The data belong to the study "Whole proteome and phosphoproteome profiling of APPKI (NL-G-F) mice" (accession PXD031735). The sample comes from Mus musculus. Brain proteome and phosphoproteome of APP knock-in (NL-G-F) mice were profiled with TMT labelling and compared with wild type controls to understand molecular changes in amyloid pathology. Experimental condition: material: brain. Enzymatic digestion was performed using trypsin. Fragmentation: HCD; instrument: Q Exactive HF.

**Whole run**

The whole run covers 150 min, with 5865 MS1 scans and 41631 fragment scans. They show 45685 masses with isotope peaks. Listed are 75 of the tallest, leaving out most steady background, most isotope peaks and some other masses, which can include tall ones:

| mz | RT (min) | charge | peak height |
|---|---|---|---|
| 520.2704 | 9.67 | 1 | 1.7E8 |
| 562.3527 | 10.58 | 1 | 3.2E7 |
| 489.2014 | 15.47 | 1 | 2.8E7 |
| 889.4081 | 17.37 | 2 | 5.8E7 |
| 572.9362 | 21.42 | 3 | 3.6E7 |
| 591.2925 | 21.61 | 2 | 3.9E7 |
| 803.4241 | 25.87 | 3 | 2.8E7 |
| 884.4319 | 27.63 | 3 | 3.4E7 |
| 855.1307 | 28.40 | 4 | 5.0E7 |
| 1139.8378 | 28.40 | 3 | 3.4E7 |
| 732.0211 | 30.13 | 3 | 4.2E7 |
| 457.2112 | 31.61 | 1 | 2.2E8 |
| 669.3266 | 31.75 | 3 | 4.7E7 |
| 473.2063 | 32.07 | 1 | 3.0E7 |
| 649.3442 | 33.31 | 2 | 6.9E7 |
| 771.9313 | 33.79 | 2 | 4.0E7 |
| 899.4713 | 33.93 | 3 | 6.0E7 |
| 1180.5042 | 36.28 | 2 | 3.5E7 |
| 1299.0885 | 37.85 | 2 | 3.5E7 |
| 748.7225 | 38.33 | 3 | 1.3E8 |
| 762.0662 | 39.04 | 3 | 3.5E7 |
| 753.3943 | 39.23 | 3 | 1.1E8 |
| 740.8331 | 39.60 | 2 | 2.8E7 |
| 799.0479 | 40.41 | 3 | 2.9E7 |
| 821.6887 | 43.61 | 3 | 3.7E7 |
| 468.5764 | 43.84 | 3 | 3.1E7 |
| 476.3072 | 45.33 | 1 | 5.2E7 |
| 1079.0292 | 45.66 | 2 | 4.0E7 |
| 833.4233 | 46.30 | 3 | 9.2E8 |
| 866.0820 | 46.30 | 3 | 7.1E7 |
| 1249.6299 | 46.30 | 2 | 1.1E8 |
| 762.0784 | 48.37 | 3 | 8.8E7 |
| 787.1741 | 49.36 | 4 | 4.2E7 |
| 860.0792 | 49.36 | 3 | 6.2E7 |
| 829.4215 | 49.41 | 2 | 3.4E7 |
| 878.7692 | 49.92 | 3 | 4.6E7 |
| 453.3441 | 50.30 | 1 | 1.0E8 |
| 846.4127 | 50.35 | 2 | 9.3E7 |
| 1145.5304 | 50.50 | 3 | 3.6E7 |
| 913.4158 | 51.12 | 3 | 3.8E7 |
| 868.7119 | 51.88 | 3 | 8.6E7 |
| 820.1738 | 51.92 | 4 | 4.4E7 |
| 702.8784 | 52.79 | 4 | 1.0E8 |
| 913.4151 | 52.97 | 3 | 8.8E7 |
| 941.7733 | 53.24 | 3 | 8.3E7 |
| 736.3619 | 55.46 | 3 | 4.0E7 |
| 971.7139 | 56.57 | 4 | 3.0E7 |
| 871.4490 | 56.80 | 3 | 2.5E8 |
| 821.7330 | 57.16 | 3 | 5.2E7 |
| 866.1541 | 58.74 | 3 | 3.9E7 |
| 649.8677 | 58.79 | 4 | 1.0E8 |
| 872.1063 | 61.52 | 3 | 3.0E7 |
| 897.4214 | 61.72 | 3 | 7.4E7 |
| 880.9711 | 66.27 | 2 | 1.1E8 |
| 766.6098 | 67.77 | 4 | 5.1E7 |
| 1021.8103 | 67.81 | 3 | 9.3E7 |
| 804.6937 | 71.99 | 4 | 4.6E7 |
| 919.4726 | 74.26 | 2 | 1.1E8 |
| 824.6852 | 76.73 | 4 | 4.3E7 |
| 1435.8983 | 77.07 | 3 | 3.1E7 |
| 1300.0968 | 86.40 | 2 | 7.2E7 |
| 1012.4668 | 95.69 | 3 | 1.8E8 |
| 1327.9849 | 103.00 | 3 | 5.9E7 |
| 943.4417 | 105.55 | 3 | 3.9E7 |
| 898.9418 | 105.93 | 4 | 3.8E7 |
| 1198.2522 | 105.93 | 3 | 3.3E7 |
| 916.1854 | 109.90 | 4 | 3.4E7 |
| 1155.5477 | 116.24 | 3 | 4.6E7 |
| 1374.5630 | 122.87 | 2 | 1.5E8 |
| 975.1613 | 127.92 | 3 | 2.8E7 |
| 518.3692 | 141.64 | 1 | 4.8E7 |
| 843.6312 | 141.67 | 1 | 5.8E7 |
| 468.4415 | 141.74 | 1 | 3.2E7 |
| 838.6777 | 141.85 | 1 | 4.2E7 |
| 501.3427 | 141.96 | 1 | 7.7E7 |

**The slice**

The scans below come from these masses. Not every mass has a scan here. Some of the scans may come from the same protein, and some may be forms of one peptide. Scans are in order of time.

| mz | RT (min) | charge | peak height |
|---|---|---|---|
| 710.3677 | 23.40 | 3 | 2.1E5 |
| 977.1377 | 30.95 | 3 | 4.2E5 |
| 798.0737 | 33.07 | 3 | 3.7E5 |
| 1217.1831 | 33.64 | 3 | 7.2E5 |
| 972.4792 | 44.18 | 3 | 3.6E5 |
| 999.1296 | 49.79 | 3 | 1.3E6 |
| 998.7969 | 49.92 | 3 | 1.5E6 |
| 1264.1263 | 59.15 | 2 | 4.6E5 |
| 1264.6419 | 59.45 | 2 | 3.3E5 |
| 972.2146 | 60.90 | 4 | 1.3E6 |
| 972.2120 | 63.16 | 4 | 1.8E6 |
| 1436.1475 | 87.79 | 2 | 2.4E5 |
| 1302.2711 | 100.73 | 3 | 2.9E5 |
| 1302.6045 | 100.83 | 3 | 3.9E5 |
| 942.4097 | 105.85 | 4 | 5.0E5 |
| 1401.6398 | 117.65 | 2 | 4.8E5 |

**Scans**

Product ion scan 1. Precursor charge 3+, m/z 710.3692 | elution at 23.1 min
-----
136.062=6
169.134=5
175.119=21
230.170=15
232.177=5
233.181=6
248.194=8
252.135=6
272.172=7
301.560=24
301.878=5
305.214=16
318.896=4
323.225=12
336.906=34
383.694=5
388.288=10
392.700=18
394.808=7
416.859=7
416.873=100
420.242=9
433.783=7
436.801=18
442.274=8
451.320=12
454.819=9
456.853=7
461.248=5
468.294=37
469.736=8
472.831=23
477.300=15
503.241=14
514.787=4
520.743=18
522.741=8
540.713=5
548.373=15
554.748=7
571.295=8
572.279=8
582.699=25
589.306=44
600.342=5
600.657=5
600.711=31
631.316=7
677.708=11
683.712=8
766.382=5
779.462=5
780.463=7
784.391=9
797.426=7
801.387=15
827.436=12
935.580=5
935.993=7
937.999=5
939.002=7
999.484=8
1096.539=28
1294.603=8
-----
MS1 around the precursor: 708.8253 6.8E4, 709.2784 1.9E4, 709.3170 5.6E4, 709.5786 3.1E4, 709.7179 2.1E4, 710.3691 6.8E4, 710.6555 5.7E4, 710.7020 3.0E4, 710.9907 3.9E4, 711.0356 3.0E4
Marked peaks: 175.119 [y1], 461.248 [y5], 589.306 [y6], 801.387 [y8], 999.484 [y10], 1096.539 [y11], 433.783 [b2²⁺], 571.295 [y6-H2O], 572.279 [y6-NH3], 1294.603 [y13-H3PO4], 935.580 [b3-H3PO4], 468.294 [b3-H3PO4²⁺], 677.708 [prec-H3PO4³⁺], 305.214 [tag ion]
ID: [TMTpro]-K[TMTpro]ES[Phospho]PPTPDQGAASR, probability 0.99
Source protein: Serine/threonine-protein kinase PAK 5 (Pak5, Q8C015)

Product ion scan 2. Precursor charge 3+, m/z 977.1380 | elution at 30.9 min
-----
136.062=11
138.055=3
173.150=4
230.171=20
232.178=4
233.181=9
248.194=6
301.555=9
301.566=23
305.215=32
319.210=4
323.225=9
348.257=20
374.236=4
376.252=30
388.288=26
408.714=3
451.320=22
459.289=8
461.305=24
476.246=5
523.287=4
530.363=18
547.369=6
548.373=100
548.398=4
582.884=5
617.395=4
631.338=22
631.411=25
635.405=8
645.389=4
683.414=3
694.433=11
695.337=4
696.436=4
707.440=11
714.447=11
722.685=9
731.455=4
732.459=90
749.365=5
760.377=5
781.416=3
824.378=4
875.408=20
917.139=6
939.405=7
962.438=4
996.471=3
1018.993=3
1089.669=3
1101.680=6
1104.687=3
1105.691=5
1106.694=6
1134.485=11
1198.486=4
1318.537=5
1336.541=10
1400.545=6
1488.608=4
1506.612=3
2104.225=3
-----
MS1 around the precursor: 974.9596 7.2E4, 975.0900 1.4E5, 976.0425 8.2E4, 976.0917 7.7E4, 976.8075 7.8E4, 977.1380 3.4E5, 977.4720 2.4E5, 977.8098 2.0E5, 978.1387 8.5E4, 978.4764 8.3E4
Marked peaks: 451.320 [y1], 548.373 [y2], 635.405 [y3], 732.459 [y4], 582.884 [y5²⁺], 631.411 [y6²⁺], 376.252 [b1], 523.287 [b2], 695.337 [b4], 824.378 [b5], 939.405 [b6], 1198.486 [b9], 1400.545 [b11], 530.363 [y2-H2O], 617.395 [y3-H2O], 714.447 [y4-H2O], 459.289 [b2-CH4SO], 631.338 [b4-CH4SO], 760.377 [b5-CH4SO], 875.408 [b6-CH4SO], 962.438 [b7-CH4SO], 1134.485 [b9-CH4SO], 1336.541 [b11-CH4SO], 348.257 [a1], 305.215 [tag ion]
ID: [TMTpro]-AM[Oxidation]GDEDSGDSDTS[Phospho]PK[TMTpro]PSPK[TMTpro], probability 0.80 or [TMTpro]-AM[Oxidation]GDEDSGDSDT[Phospho]SPK[TMTpro]PSPK[TMTpro], probability 0.15
Source protein: Disks large-associated protein 1 (Dlgap1, Q9D415)

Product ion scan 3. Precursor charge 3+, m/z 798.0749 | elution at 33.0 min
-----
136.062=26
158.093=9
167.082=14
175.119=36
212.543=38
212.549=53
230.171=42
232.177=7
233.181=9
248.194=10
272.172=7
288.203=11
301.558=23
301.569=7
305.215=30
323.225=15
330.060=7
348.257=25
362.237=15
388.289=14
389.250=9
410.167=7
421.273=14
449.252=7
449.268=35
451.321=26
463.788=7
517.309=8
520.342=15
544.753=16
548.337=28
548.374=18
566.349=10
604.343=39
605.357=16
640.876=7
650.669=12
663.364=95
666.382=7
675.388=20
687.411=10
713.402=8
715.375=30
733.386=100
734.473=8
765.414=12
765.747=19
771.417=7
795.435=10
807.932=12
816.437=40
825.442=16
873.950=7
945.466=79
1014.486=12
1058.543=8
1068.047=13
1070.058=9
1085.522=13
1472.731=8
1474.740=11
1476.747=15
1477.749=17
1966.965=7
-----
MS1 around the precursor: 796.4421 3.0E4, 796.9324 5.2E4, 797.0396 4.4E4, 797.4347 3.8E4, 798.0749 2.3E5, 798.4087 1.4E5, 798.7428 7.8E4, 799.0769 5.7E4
Marked peaks: 175.119 [y1], 288.203 [y2], 389.250 [y3], 517.309 [y4], 604.343 [y5], 733.386 [y6], 945.466 [y8], 362.237 [b1], 449.268 [b2], 548.337 [b3], 158.093 [y1-NH3], 715.375 [y6-H2O], 1014.486 [y9-H3PO4], 1085.522 [y10-H3PO4], 816.437 [y13-H3PO4²⁺], 421.273 [a2], 520.342 [a3], 305.215 [tag ion]
ID: [TMTpro]-GSVNGGK[TMTpro]AS[Phospho]PDESQTLR selected as M+1, probability 0.98
Source protein: Disks large-associated protein 1 (Dlgap1, Q9D415)

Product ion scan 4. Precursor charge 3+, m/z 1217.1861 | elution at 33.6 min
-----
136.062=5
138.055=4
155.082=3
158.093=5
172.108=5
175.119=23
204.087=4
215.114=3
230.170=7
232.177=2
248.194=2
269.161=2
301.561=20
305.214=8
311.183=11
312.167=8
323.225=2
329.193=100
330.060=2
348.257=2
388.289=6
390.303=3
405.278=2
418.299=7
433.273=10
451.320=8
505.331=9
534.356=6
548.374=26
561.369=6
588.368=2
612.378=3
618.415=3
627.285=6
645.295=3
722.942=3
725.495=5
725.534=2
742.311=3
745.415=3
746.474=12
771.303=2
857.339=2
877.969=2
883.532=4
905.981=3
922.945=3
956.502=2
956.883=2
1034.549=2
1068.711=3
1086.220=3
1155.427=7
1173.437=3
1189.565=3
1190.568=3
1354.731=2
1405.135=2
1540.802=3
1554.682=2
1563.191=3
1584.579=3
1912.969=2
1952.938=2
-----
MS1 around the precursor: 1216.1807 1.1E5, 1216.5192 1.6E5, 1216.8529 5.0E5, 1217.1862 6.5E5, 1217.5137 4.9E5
Marked peaks: 175.119 [y1], 329.193 [y3], 418.299 [b1], 505.331 [b2], 618.415 [b3], 746.474 [b4], 883.532 [b5], 1354.731 [b9], 1540.802 [b11], 1405.135 [b22²⁺], 158.093 [y1-NH3], 215.114 [y2-NH3], 311.183 [y3-H2O], 312.167 [y3-NH3], 627.285 [y7-H3PO4], 742.311 [y8-H3PO4], 1952.938 [b15-NH3], 390.303 [a1], 155.082 [internal-PG], 305.214 [tag ion]
ID: [TMTpro]-LSLQHTQQNADGQEDGESERNS[Phospho]DGS[Phospho]GDPGR selected as M+1, probability 0.40 or [TMTpro]-LSLQHTQQNADGQEDGES[Phospho]ERNSDGS[Phospho]GDPGR selected as M+1, probability 0.35 or [TMTpro]-LSLQHTQQNADGQEDGES[Phospho]ERNS[Phospho]DGSGDPGR selected as M+1, probability 0.10
Source protein: Carboxyl-terminal PDZ ligand of neuronal nitric oxide synthase protein (Nos1ap, Q9D3A8)

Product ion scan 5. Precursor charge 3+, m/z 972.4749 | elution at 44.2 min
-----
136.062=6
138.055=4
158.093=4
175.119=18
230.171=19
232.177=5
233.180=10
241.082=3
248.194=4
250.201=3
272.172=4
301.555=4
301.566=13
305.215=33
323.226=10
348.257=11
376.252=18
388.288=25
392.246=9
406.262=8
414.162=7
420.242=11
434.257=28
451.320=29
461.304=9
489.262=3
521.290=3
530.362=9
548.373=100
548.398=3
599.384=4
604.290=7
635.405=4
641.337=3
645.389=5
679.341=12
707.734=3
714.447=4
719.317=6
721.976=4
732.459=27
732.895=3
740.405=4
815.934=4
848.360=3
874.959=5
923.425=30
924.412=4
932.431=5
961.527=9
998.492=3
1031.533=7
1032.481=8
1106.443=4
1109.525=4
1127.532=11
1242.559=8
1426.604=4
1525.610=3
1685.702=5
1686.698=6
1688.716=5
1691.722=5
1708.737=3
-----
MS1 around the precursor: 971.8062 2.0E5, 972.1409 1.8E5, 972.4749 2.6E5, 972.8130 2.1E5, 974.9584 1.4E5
Marked peaks: 451.320 [y1], 548.373 [y2], 635.405 [y3], 732.459 [y4], 376.252 [b1], 679.341 [b4], 530.362 [y2-H2O], 714.447 [y4-H2O], 1109.525 [y15-NH3²⁺], 348.257 [a1], 305.215 [tag ion]
ID: [TMTpro]-AMGDEDSGDSDTS[Phospho]PK[TMTpro]PSPK[TMTpro] selected as M+2, probability 0.40 or [TMTpro]-AMGDEDSGDS[Phospho]DTSPK[TMTpro]PSPK[TMTpro] selected as M+2, probability 0.20 or [TMTpro]-AMGDEDS[Phospho]GDSDTSPK[TMTpro]PSPK[TMTpro] selected as M+2, probability 0.15 or [TMTpro]-AMGDEDSGDSDT[Phospho]SPK[TMTpro]PSPK[TMTpro] selected as M+2, probability 0.15
Source protein: Disks large-associated protein 1 (Dlgap1, Q9D415)

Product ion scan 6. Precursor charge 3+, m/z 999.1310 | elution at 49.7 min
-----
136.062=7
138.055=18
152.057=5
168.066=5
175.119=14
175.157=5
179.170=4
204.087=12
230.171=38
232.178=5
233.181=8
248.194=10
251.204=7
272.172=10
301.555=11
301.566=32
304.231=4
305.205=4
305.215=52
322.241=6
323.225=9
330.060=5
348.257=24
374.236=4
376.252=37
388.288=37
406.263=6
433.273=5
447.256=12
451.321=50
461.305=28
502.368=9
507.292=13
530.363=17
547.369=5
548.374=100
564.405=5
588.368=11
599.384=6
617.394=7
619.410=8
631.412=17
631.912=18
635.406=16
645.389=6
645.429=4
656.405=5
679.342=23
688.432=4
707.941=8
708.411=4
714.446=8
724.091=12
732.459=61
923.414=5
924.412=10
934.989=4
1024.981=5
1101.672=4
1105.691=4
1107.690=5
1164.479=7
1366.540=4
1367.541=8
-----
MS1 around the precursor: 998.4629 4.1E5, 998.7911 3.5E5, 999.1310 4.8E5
Marked peaks: 451.321 [y1], 548.374 [y2], 635.406 [y3], 732.459 [y4], 631.412 [y6²⁺], 376.252 [b1], 507.292 [b2], 679.342 [b4], 923.414 [b6], 530.363 [y2-H2O], 617.394 [y3-H2O], 714.446 [y4-H2O], 1164.479 [b9-H3PO4], 1366.540 [b11-H3PO4], 348.257 [a1], 305.215 [tag ion], 631.912 [y6²⁺ 13C], 924.412 [b6 13C], 1367.541 [b11-H3PO4 13C]
ID: [TMTpro]-AMGDEDS[Phospho]GDSDTS[Phospho]PK[TMTpro]PSPK[TMTpro] selected as M+2, probability 0.55 or [TMTpro]-AMGDEDS[Phospho]GDSDT[Phospho]SPK[TMTpro]PSPK[TMTpro] selected as M+2, probability 0.20 or [TMTpro]-AMGDEDSGDS[Phospho]DTS[Phospho]PK[TMTpro]PSPK[TMTpro] selected as M+2, probability 0.10 or [TMTpro]-AMGDEDS[Phospho]GDS[Phospho]DTSPK[TMTpro]PSPK[TMTpro] selected as M+2, probability 0.10
Source protein: Disks large-associated protein 1 (Dlgap1, Q9D415)

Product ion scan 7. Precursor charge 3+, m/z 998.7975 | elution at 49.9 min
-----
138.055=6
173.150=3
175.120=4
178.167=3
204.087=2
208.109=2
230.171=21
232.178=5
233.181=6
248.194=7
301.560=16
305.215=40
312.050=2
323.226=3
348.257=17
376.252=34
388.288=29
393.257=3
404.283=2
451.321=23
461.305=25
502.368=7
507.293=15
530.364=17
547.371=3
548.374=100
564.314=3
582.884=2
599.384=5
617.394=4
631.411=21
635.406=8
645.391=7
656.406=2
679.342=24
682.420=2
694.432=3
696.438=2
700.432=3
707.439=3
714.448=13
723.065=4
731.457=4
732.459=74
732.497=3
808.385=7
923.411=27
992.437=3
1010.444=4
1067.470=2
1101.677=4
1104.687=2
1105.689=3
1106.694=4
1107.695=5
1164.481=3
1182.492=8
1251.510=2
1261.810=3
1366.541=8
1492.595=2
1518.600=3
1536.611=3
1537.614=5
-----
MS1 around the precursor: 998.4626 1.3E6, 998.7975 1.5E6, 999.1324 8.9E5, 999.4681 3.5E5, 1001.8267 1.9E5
Marked peaks: 451.321 [y1], 548.374 [y2], 635.406 [y3], 732.459 [y4], 582.884 [y5²⁺], 1261.810 [y6], 631.411 [y6²⁺], 376.252 [b1], 507.293 [b2], 564.314 [b3], 679.342 [b4], 808.385 [b5], 923.411 [b6], 1010.444 [b7], 1067.470 [b8], 1182.492 [b9], 530.364 [y2-H2O], 617.394 [y3-H2O], 714.448 [y4-H2O], 992.437 [b7-H2O], 1164.481 [b9-H2O], 1251.510 [b10-H3PO4], 1366.541 [b11-H3PO4], 348.257 [a1], 305.215 [tag ion]
ID: [TMTpro]-AMGDEDSGDS[Phospho]DTS[Phospho]PK[TMTpro]PSPK[TMTpro] selected as M+1, probability 0.80 or [TMTpro]-AMGDEDSGDS[Phospho]DT[Phospho]SPK[TMTpro]PSPK[TMTpro] selected as M+1, probability 0.10 or [TMTpro]-AMGDEDSGDSDT[Phospho]S[Phospho]PK[TMTpro]PSPK[TMTpro] selected as M+1, probability 0.05
Source protein: Disks large-associated protein 1 (Dlgap1, Q9D415)

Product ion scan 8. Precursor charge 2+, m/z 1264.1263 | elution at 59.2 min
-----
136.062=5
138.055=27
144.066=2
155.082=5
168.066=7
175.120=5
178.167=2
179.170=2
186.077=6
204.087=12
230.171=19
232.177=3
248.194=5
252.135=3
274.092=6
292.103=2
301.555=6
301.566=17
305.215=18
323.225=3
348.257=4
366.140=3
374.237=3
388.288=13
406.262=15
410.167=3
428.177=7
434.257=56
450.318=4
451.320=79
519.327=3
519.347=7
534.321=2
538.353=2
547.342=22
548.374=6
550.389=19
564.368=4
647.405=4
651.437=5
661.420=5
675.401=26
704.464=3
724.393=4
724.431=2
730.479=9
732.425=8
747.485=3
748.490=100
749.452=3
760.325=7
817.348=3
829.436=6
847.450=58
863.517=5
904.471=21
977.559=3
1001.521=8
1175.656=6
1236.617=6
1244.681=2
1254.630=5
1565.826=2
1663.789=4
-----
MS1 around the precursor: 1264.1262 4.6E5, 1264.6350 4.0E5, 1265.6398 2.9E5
Marked peaks: 451.320 [y1], 550.389 [y2], 651.437 [y3], 748.490 [y4], 863.517 [y5], 977.559 [y6], 1175.656 [y8], 434.257 [b1], 547.342 [b2], 675.401 [b3], 732.425 [b4], 847.450 [b5], 904.471 [b6], 1001.521 [b7], 730.479 [y4-H2O], 1244.681 [y9-H3PO4], 1663.789 [y13-NH3], 829.436 [b5-H2O], 1254.630 [b10-H3PO4], 406.262 [a1], 519.347 [a2], 647.405 [a3], 155.082 [internal-GP], 252.135 [internal-GPP], 428.177 [internal-PTND], 305.215 [tag ion]
ID: [TMTpro]-ELQGDGPPSS[Phospho]PTNDPTVK[TMTpro], probability 0.80 or [TMTpro]-ELQGDGPPS[Phospho]SPTNDPTVK[TMTpro], probability 0.10
Source protein: Chromodomain helicase DNA binding protein 3 (Chd3, B1AR17)

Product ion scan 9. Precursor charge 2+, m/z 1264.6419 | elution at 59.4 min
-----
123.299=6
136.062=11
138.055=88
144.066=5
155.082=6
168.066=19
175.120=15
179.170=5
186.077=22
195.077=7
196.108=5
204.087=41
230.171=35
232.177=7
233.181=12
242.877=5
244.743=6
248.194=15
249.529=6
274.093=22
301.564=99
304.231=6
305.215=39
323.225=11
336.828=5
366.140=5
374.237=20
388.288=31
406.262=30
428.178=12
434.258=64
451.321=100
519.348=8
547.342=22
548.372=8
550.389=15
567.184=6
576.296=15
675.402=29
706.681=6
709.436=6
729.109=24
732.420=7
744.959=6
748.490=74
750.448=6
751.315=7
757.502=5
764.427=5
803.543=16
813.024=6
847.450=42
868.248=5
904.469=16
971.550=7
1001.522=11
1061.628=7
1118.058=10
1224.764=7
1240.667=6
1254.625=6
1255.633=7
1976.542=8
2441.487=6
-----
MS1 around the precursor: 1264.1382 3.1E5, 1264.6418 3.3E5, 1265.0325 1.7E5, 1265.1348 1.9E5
Marked peaks: 451.321 [y1], 550.389 [y2], 748.490 [y4], 1255.633 [y8], 434.258 [b1], 547.342 [b2], 675.402 [b3], 732.420 [b4], 847.450 [b5], 904.469 [b6], 1001.522 [b7], 1254.625 [b10-H2O], 406.262 [a1], 519.348 [a2], 428.178 [internal-NDPT], 305.215 [tag ion]
ID: [TMTpro]-ELQGDGPPSSPT[Phospho]NDPTVK[TMTpro] selected as M+1, probability 0.60 or [TMTpro]-ELQGDGPPSS[Phospho]PTNDPTVK[TMTpro] selected as M+1, probability 0.25 or [TMTpro]-ELQGDGPPS[Phospho]SPTNDPTVK[TMTpro] selected as M+1, probability 0.10
Source protein: Chromodomain helicase DNA binding protein 3 (Chd3, B1AR17)

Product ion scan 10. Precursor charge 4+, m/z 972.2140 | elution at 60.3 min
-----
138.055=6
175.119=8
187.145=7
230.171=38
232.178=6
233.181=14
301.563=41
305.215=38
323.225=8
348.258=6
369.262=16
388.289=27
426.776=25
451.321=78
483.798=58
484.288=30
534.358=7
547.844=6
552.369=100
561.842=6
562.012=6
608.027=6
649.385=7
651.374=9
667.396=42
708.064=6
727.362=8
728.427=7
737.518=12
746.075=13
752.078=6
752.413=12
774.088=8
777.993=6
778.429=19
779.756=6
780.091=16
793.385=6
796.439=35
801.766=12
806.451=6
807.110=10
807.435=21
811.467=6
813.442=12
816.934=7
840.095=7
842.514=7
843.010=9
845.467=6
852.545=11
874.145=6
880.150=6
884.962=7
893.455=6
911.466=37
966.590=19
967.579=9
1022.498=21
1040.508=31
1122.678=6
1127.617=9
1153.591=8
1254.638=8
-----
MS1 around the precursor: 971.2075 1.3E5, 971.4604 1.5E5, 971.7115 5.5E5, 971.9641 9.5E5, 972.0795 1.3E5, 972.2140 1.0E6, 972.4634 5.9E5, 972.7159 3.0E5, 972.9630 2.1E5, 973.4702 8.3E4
Marked peaks: 451.321 [y1], 737.518 [b1], 369.262 [b1²⁺], 966.590 [b3], 483.798 [b3²⁺], 816.934 [b9²⁺], 305.215 [tag ion]
ID: [TMTpro]-K[TMTpro]NDMDEPPPLDY[Phospho]GS[Phospho]GEDDGK[TMTpro]SDK[TMTpro], probability 0.35 or [TMTpro]-K[TMTpro]NDMDEPPPLDYGS[Phospho]GEDDGK[TMTpro]S[Phospho]DK[TMTpro], probability 0.15 or [TMTpro]-K[TMTpro]NDMDEPPPLDY[Phospho]GSGEDDGK[TMTpro]S[Phospho]DK[TMTpro], probability 0.05
Source protein: Chromodomain helicase DNA binding protein 3 (Chd3, B1AR17), if the peptide is right

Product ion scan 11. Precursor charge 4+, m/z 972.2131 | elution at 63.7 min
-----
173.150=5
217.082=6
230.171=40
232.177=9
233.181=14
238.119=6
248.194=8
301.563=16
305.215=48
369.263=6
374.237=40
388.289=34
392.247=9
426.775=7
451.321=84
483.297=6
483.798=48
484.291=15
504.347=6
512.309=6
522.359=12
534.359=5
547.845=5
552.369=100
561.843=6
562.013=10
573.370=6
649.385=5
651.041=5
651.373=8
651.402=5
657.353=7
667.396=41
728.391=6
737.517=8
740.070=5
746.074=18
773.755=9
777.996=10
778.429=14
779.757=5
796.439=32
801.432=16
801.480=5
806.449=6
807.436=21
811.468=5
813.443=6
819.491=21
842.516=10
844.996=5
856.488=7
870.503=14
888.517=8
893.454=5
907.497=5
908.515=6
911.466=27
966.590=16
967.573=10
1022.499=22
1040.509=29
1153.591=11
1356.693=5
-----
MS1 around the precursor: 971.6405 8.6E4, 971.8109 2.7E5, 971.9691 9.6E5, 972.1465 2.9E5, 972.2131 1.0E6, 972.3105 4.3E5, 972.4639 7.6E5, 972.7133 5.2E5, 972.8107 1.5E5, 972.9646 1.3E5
Marked peaks: 451.321 [y1], 737.517 [b1], 369.263 [b1²⁺], 966.590 [b3], 483.798 [b3²⁺], 305.215 [tag ion]
ID: [TMTpro]-K[TMTpro]NDMDEPPPLDY[Phospho]GS[Phospho]GEDDGK[TMTpro]SDK[TMTpro], probability 0.35 or [TMTpro]-K[TMTpro]NDMDEPPPLDYGS[Phospho]GEDDGK[TMTpro]S[Phospho]DK[TMTpro], probability 0.15 or [TMTpro]-K[TMTpro]NDMDEPPPLDY[Phospho]GSGEDDGK[TMTpro]S[Phospho]DK[TMTpro], probability 0.10
Source protein: Chromodomain helicase DNA binding protein 3 (Chd3, B1AR17), if the peptide is right

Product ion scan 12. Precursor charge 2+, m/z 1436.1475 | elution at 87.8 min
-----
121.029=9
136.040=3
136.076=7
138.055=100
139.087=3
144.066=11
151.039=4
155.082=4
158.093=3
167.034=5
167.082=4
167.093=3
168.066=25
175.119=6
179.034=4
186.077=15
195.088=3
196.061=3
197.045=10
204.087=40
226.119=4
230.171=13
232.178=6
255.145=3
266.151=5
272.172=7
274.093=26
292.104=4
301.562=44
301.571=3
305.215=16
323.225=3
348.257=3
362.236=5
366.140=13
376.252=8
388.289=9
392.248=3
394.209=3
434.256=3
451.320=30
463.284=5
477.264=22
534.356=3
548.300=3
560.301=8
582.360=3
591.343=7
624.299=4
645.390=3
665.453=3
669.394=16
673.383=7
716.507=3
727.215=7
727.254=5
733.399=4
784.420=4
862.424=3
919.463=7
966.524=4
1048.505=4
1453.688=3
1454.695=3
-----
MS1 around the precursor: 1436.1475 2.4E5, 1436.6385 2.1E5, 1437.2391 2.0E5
Marked peaks: 451.320 [y1], 582.360 [y2], 669.394 [y3], 784.420 [y4], 362.236 [b1], 477.264 [b2], 624.299 [b3], 966.524 [y6-H3PO4], 560.301 [b3-CH4SO], 673.383 [b4-CH4SO], 305.215 [tag ion]
ID: [TMTpro]-GDM[Oxidation]IS[Phospho]QSGLSNSTES[Phospho]LDSMK[TMTpro], probability 0.35 or [TMTpro]-GDM[Oxidation]ISQS[Phospho]GLSNSTES[Phospho]LDSMK[TMTpro], probability 0.20 or [TMTpro]-GDM[Oxidation]ISQSGLS[Phospho]NSTES[Phospho]LDSMK[TMTpro], probability 0.15 or [TMTpro]-GDM[Oxidation]ISQSGLSNS[Phospho]TES[Phospho]LDSMK[TMTpro], probability 0.05
Source protein: Disks large-associated protein 1 (Dlgap1, Q9D415), if the peptide is right

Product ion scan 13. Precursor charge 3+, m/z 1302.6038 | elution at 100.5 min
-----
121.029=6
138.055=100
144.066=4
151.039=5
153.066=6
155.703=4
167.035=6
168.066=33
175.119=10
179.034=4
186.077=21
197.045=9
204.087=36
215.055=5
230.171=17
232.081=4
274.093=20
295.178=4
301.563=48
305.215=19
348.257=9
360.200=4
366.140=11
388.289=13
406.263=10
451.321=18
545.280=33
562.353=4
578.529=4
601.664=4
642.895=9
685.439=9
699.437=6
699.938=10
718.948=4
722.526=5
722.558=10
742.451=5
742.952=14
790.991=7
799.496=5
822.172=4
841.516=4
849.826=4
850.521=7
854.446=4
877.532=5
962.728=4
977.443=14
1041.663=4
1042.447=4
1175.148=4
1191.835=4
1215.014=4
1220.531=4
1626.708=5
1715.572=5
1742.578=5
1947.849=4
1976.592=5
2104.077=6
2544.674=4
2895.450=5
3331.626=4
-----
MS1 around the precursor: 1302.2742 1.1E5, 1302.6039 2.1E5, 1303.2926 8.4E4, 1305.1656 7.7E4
Marked peaks: 175.119 [y1], 360.200 [y3], 545.280 [y5], 406.263 [b1], 642.895 [b6²⁺], 699.437 [b7²⁺], 742.952 [b8²⁺], 799.496 [b9²⁺], 305.215 [tag ion], 699.938 [b7²⁺ 13C]
ID: [TMTpro]-TTTK[TMTpro]PFISITAQSSTES[Phospho]AQDAY[Phospho]M[Oxidation]DGQGQR selected as M+2, probability 0.15 or [TMTpro]-TTTK[TMTpro]PFISITAQSS[Phospho]TES[Phospho]AQDAYM[Oxidation]DGQGQR selected as M+2, probability 0.10 or [TMTpro]-TTTK[TMTpro]PFISITAQS[Phospho]STES[Phospho]AQDAYM[Oxidation]DGQGQR selected as M+2, probability 0.10 or [TMTpro]-TTTK[TMTpro]PFISITAQSS[Phospho]TESAQDAY[Phospho]M[Oxidation]DGQGQR selected as M+2, probability 0.10
Source protein: Disks large-associated protein 1 (Dlgap1, Q9D415), if the peptide is right

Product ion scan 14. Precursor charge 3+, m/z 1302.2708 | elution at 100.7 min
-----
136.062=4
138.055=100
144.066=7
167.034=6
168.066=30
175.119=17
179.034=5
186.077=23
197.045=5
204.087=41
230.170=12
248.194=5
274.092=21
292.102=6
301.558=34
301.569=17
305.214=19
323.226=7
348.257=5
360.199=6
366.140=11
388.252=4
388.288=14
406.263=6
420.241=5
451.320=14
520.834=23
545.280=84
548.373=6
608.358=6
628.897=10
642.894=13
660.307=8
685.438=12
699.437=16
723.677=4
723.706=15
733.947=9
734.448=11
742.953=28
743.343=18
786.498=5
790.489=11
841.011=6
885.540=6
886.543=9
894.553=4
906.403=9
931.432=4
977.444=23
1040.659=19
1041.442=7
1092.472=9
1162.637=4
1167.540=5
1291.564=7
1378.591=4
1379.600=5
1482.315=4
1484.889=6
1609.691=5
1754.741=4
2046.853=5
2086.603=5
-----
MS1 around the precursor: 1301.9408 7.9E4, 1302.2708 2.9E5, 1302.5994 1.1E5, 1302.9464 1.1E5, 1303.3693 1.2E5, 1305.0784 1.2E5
Marked peaks: 175.119 [y1], 360.199 [y3], 545.280 [y5], 660.307 [y6], 1041.442 [y9], 406.263 [b1], 608.358 [b3], 1040.659 [b4], 520.834 [b4²⁺], 642.894 [b6²⁺], 699.437 [b7²⁺], 1484.889 [b8], 742.953 [b8²⁺], 885.540 [b11²⁺], 743.343 [y7-CH4SO], 906.403 [y8-CH4SO], 977.444 [y9-CH4SO], 1092.472 [y10-CH4SO], 1291.564 [y12-CH4SO], 733.947 [b8-H2O²⁺], 790.489 [b9-H2O²⁺], 841.011 [b10-H2O²⁺], 305.214 [tag ion], 734.448 [b8-H2O²⁺ 13C]
ID: [TMTpro]-TTTK[TMTpro]PFISITAQSS[Phospho]TES[Phospho]AQDAYM[Oxidation]DGQGQR selected as M+1, probability 0.10 or [TMTpro]-TTTK[TMTpro]PFISIT[Phospho]AQSSTES[Phospho]AQDAYM[Oxidation]DGQGQR selected as M+1, probability 0.10 or [TMTpro]-TTTK[TMTpro]PFISITAQS[Phospho]STES[Phospho]AQDAYM[Oxidation]DGQGQR selected as M+1, probability 0.10 or [TMTpro]-TTTK[TMTpro]PFIS[Phospho]ITAQSSTES[Phospho]AQDAYM[Oxidation]DGQGQR selected as M+1, probability 0.10
Source protein: Disks large-associated protein 1 (Dlgap1, Q9D415), if the peptide is right

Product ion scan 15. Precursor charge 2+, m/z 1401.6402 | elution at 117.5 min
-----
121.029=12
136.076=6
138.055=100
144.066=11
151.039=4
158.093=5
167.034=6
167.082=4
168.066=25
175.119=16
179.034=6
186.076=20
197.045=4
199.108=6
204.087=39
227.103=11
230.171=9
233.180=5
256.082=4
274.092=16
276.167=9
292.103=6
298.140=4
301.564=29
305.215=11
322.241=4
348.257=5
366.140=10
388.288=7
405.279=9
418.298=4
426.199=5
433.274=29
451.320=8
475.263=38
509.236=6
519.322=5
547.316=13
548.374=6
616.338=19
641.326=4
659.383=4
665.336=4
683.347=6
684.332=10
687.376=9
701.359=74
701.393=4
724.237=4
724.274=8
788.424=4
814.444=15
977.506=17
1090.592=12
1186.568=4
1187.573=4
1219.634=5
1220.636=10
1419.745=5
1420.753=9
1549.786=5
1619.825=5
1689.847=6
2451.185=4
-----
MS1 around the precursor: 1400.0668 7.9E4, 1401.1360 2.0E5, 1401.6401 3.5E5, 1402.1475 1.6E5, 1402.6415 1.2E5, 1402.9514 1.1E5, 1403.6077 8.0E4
Marked peaks: 175.119 [y1], 276.167 [y2], 475.263 [y4], 701.359 [y6], 814.444 [y7], 977.506 [y8], 1090.592 [y9], 1219.634 [y10], 1419.745 [y12], 1619.825 [y14], 433.274 [b1], 547.316 [b2], 158.093 [y1-NH3], 683.347 [y6-H2O], 684.332 [y6-NH3], 616.338 [b3-H3PO4], 687.376 [b4-H3PO4], 788.424 [b5-H3PO4], 405.279 [a1], 519.322 [a2], 199.108 [internal-PE-CO], 227.103 [internal-PE], 298.140 [internal-PEA], 426.199 [internal-PEAQ], 136.076 [Imm-Y], 305.215 [tag ion], 1220.636 [y10 13C], 1420.753 [y12 13C]
ID: [TMTpro]-QNS[Phospho]ATES[Phospho]AESIEIYIPEAQTR selected as M+1, probability 0.85 or [TMTpro]-QNSAT[Phospho]ES[Phospho]AESIEIYIPEAQTR selected as M+1, probability 0.05
Source protein: Disks large-associated protein 1 (Dlgap1, Q9D415)

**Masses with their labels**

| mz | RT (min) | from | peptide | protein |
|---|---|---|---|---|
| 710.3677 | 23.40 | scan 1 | [TMTpro]-K[TMTpro]ES[Phospho]PPTPDQGAASR | Pak5 |
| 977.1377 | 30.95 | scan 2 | [TMTpro]-AM[Oxidation]GDEDSGDSDTS[Phospho]PK[TMTpro]PSPK[TMTpro] (site uncertain) | Dlgap1 |
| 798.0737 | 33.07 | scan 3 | [TMTpro]-GSVNGGK[TMTpro]AS[Phospho]PDESQTLR selected as M+1 | Dlgap1 |
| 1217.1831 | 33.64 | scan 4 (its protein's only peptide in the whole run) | [TMTpro]-LSLQHTQQNADGQEDGESERNS[Phospho]DGS[Phospho]GDPGR selected as M+1 (site uncertain) | Nos1ap (rests on one peptide) |
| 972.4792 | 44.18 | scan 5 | [TMTpro]-AMGDEDSGDSDTS[Phospho]PK[TMTpro]PSPK[TMTpro] selected as M+2 (site uncertain) | Dlgap1 |
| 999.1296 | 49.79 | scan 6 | [TMTpro]-AMGDEDS[Phospho]GDSDTS[Phospho]PK[TMTpro]PSPK[TMTpro] selected as M+2 (site uncertain) | Dlgap1 |
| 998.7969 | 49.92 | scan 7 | [TMTpro]-AMGDEDSGDS[Phospho]DTS[Phospho]PK[TMTpro]PSPK[TMTpro] selected as M+1 (site uncertain) | Dlgap1 |
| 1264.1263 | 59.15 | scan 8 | [TMTpro]-ELQGDGPPSS[Phospho]PTNDPTVK[TMTpro] (site uncertain) | Chd3 |
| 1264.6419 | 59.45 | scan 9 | [TMTpro]-ELQGDGPPSSPT[Phospho]NDPTVK[TMTpro] selected as M+1 (site uncertain) | Chd3 |
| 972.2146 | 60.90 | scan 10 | [TMTpro]-K[TMTpro]NDMDEPPPLDY[Phospho]GS[Phospho]GEDDGK[TMTpro]SDK[TMTpro] (only a guess) | Chd3, if the peptide is right |
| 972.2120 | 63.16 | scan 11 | [TMTpro]-K[TMTpro]NDMDEPPPLDY[Phospho]GS[Phospho]GEDDGK[TMTpro]SDK[TMTpro] (only a guess) | Chd3, if the peptide is right |
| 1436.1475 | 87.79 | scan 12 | [TMTpro]-GDM[Oxidation]IS[Phospho]QSGLSNSTES[Phospho]LDSMK[TMTpro] (only a guess) | Dlgap1, if the peptide is right |
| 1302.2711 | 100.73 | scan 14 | [TMTpro]-TTTK[TMTpro]PFISITAQSS[Phospho]TES[Phospho]AQDAYM[Oxidation]DGQGQR selected as M+1 (only a guess) | Dlgap1, if the peptide is right |
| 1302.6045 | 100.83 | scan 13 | [TMTpro]-TTTK[TMTpro]PFISITAQSSTES[Phospho]AQDAY[Phospho]M[Oxidation]DGQGQR selected as M+2 (only a guess) | Dlgap1, if the peptide is right |
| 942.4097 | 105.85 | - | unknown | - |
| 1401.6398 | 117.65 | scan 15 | [TMTpro]-QNS[Phospho]ATES[Phospho]AESIEIYIPEAQTR selected as M+1 (site uncertain) | Dlgap1 |

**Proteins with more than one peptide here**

- Scans 2, 3, 5, 6, 7 and 15: 3 peptides of Disks large-associated protein 1 (Dlgap1, Q9D415). These scans cover residues 161-177, 356-374 and 971-991 of its 992 residues. Scans 12, 13 and 14 may belong here too.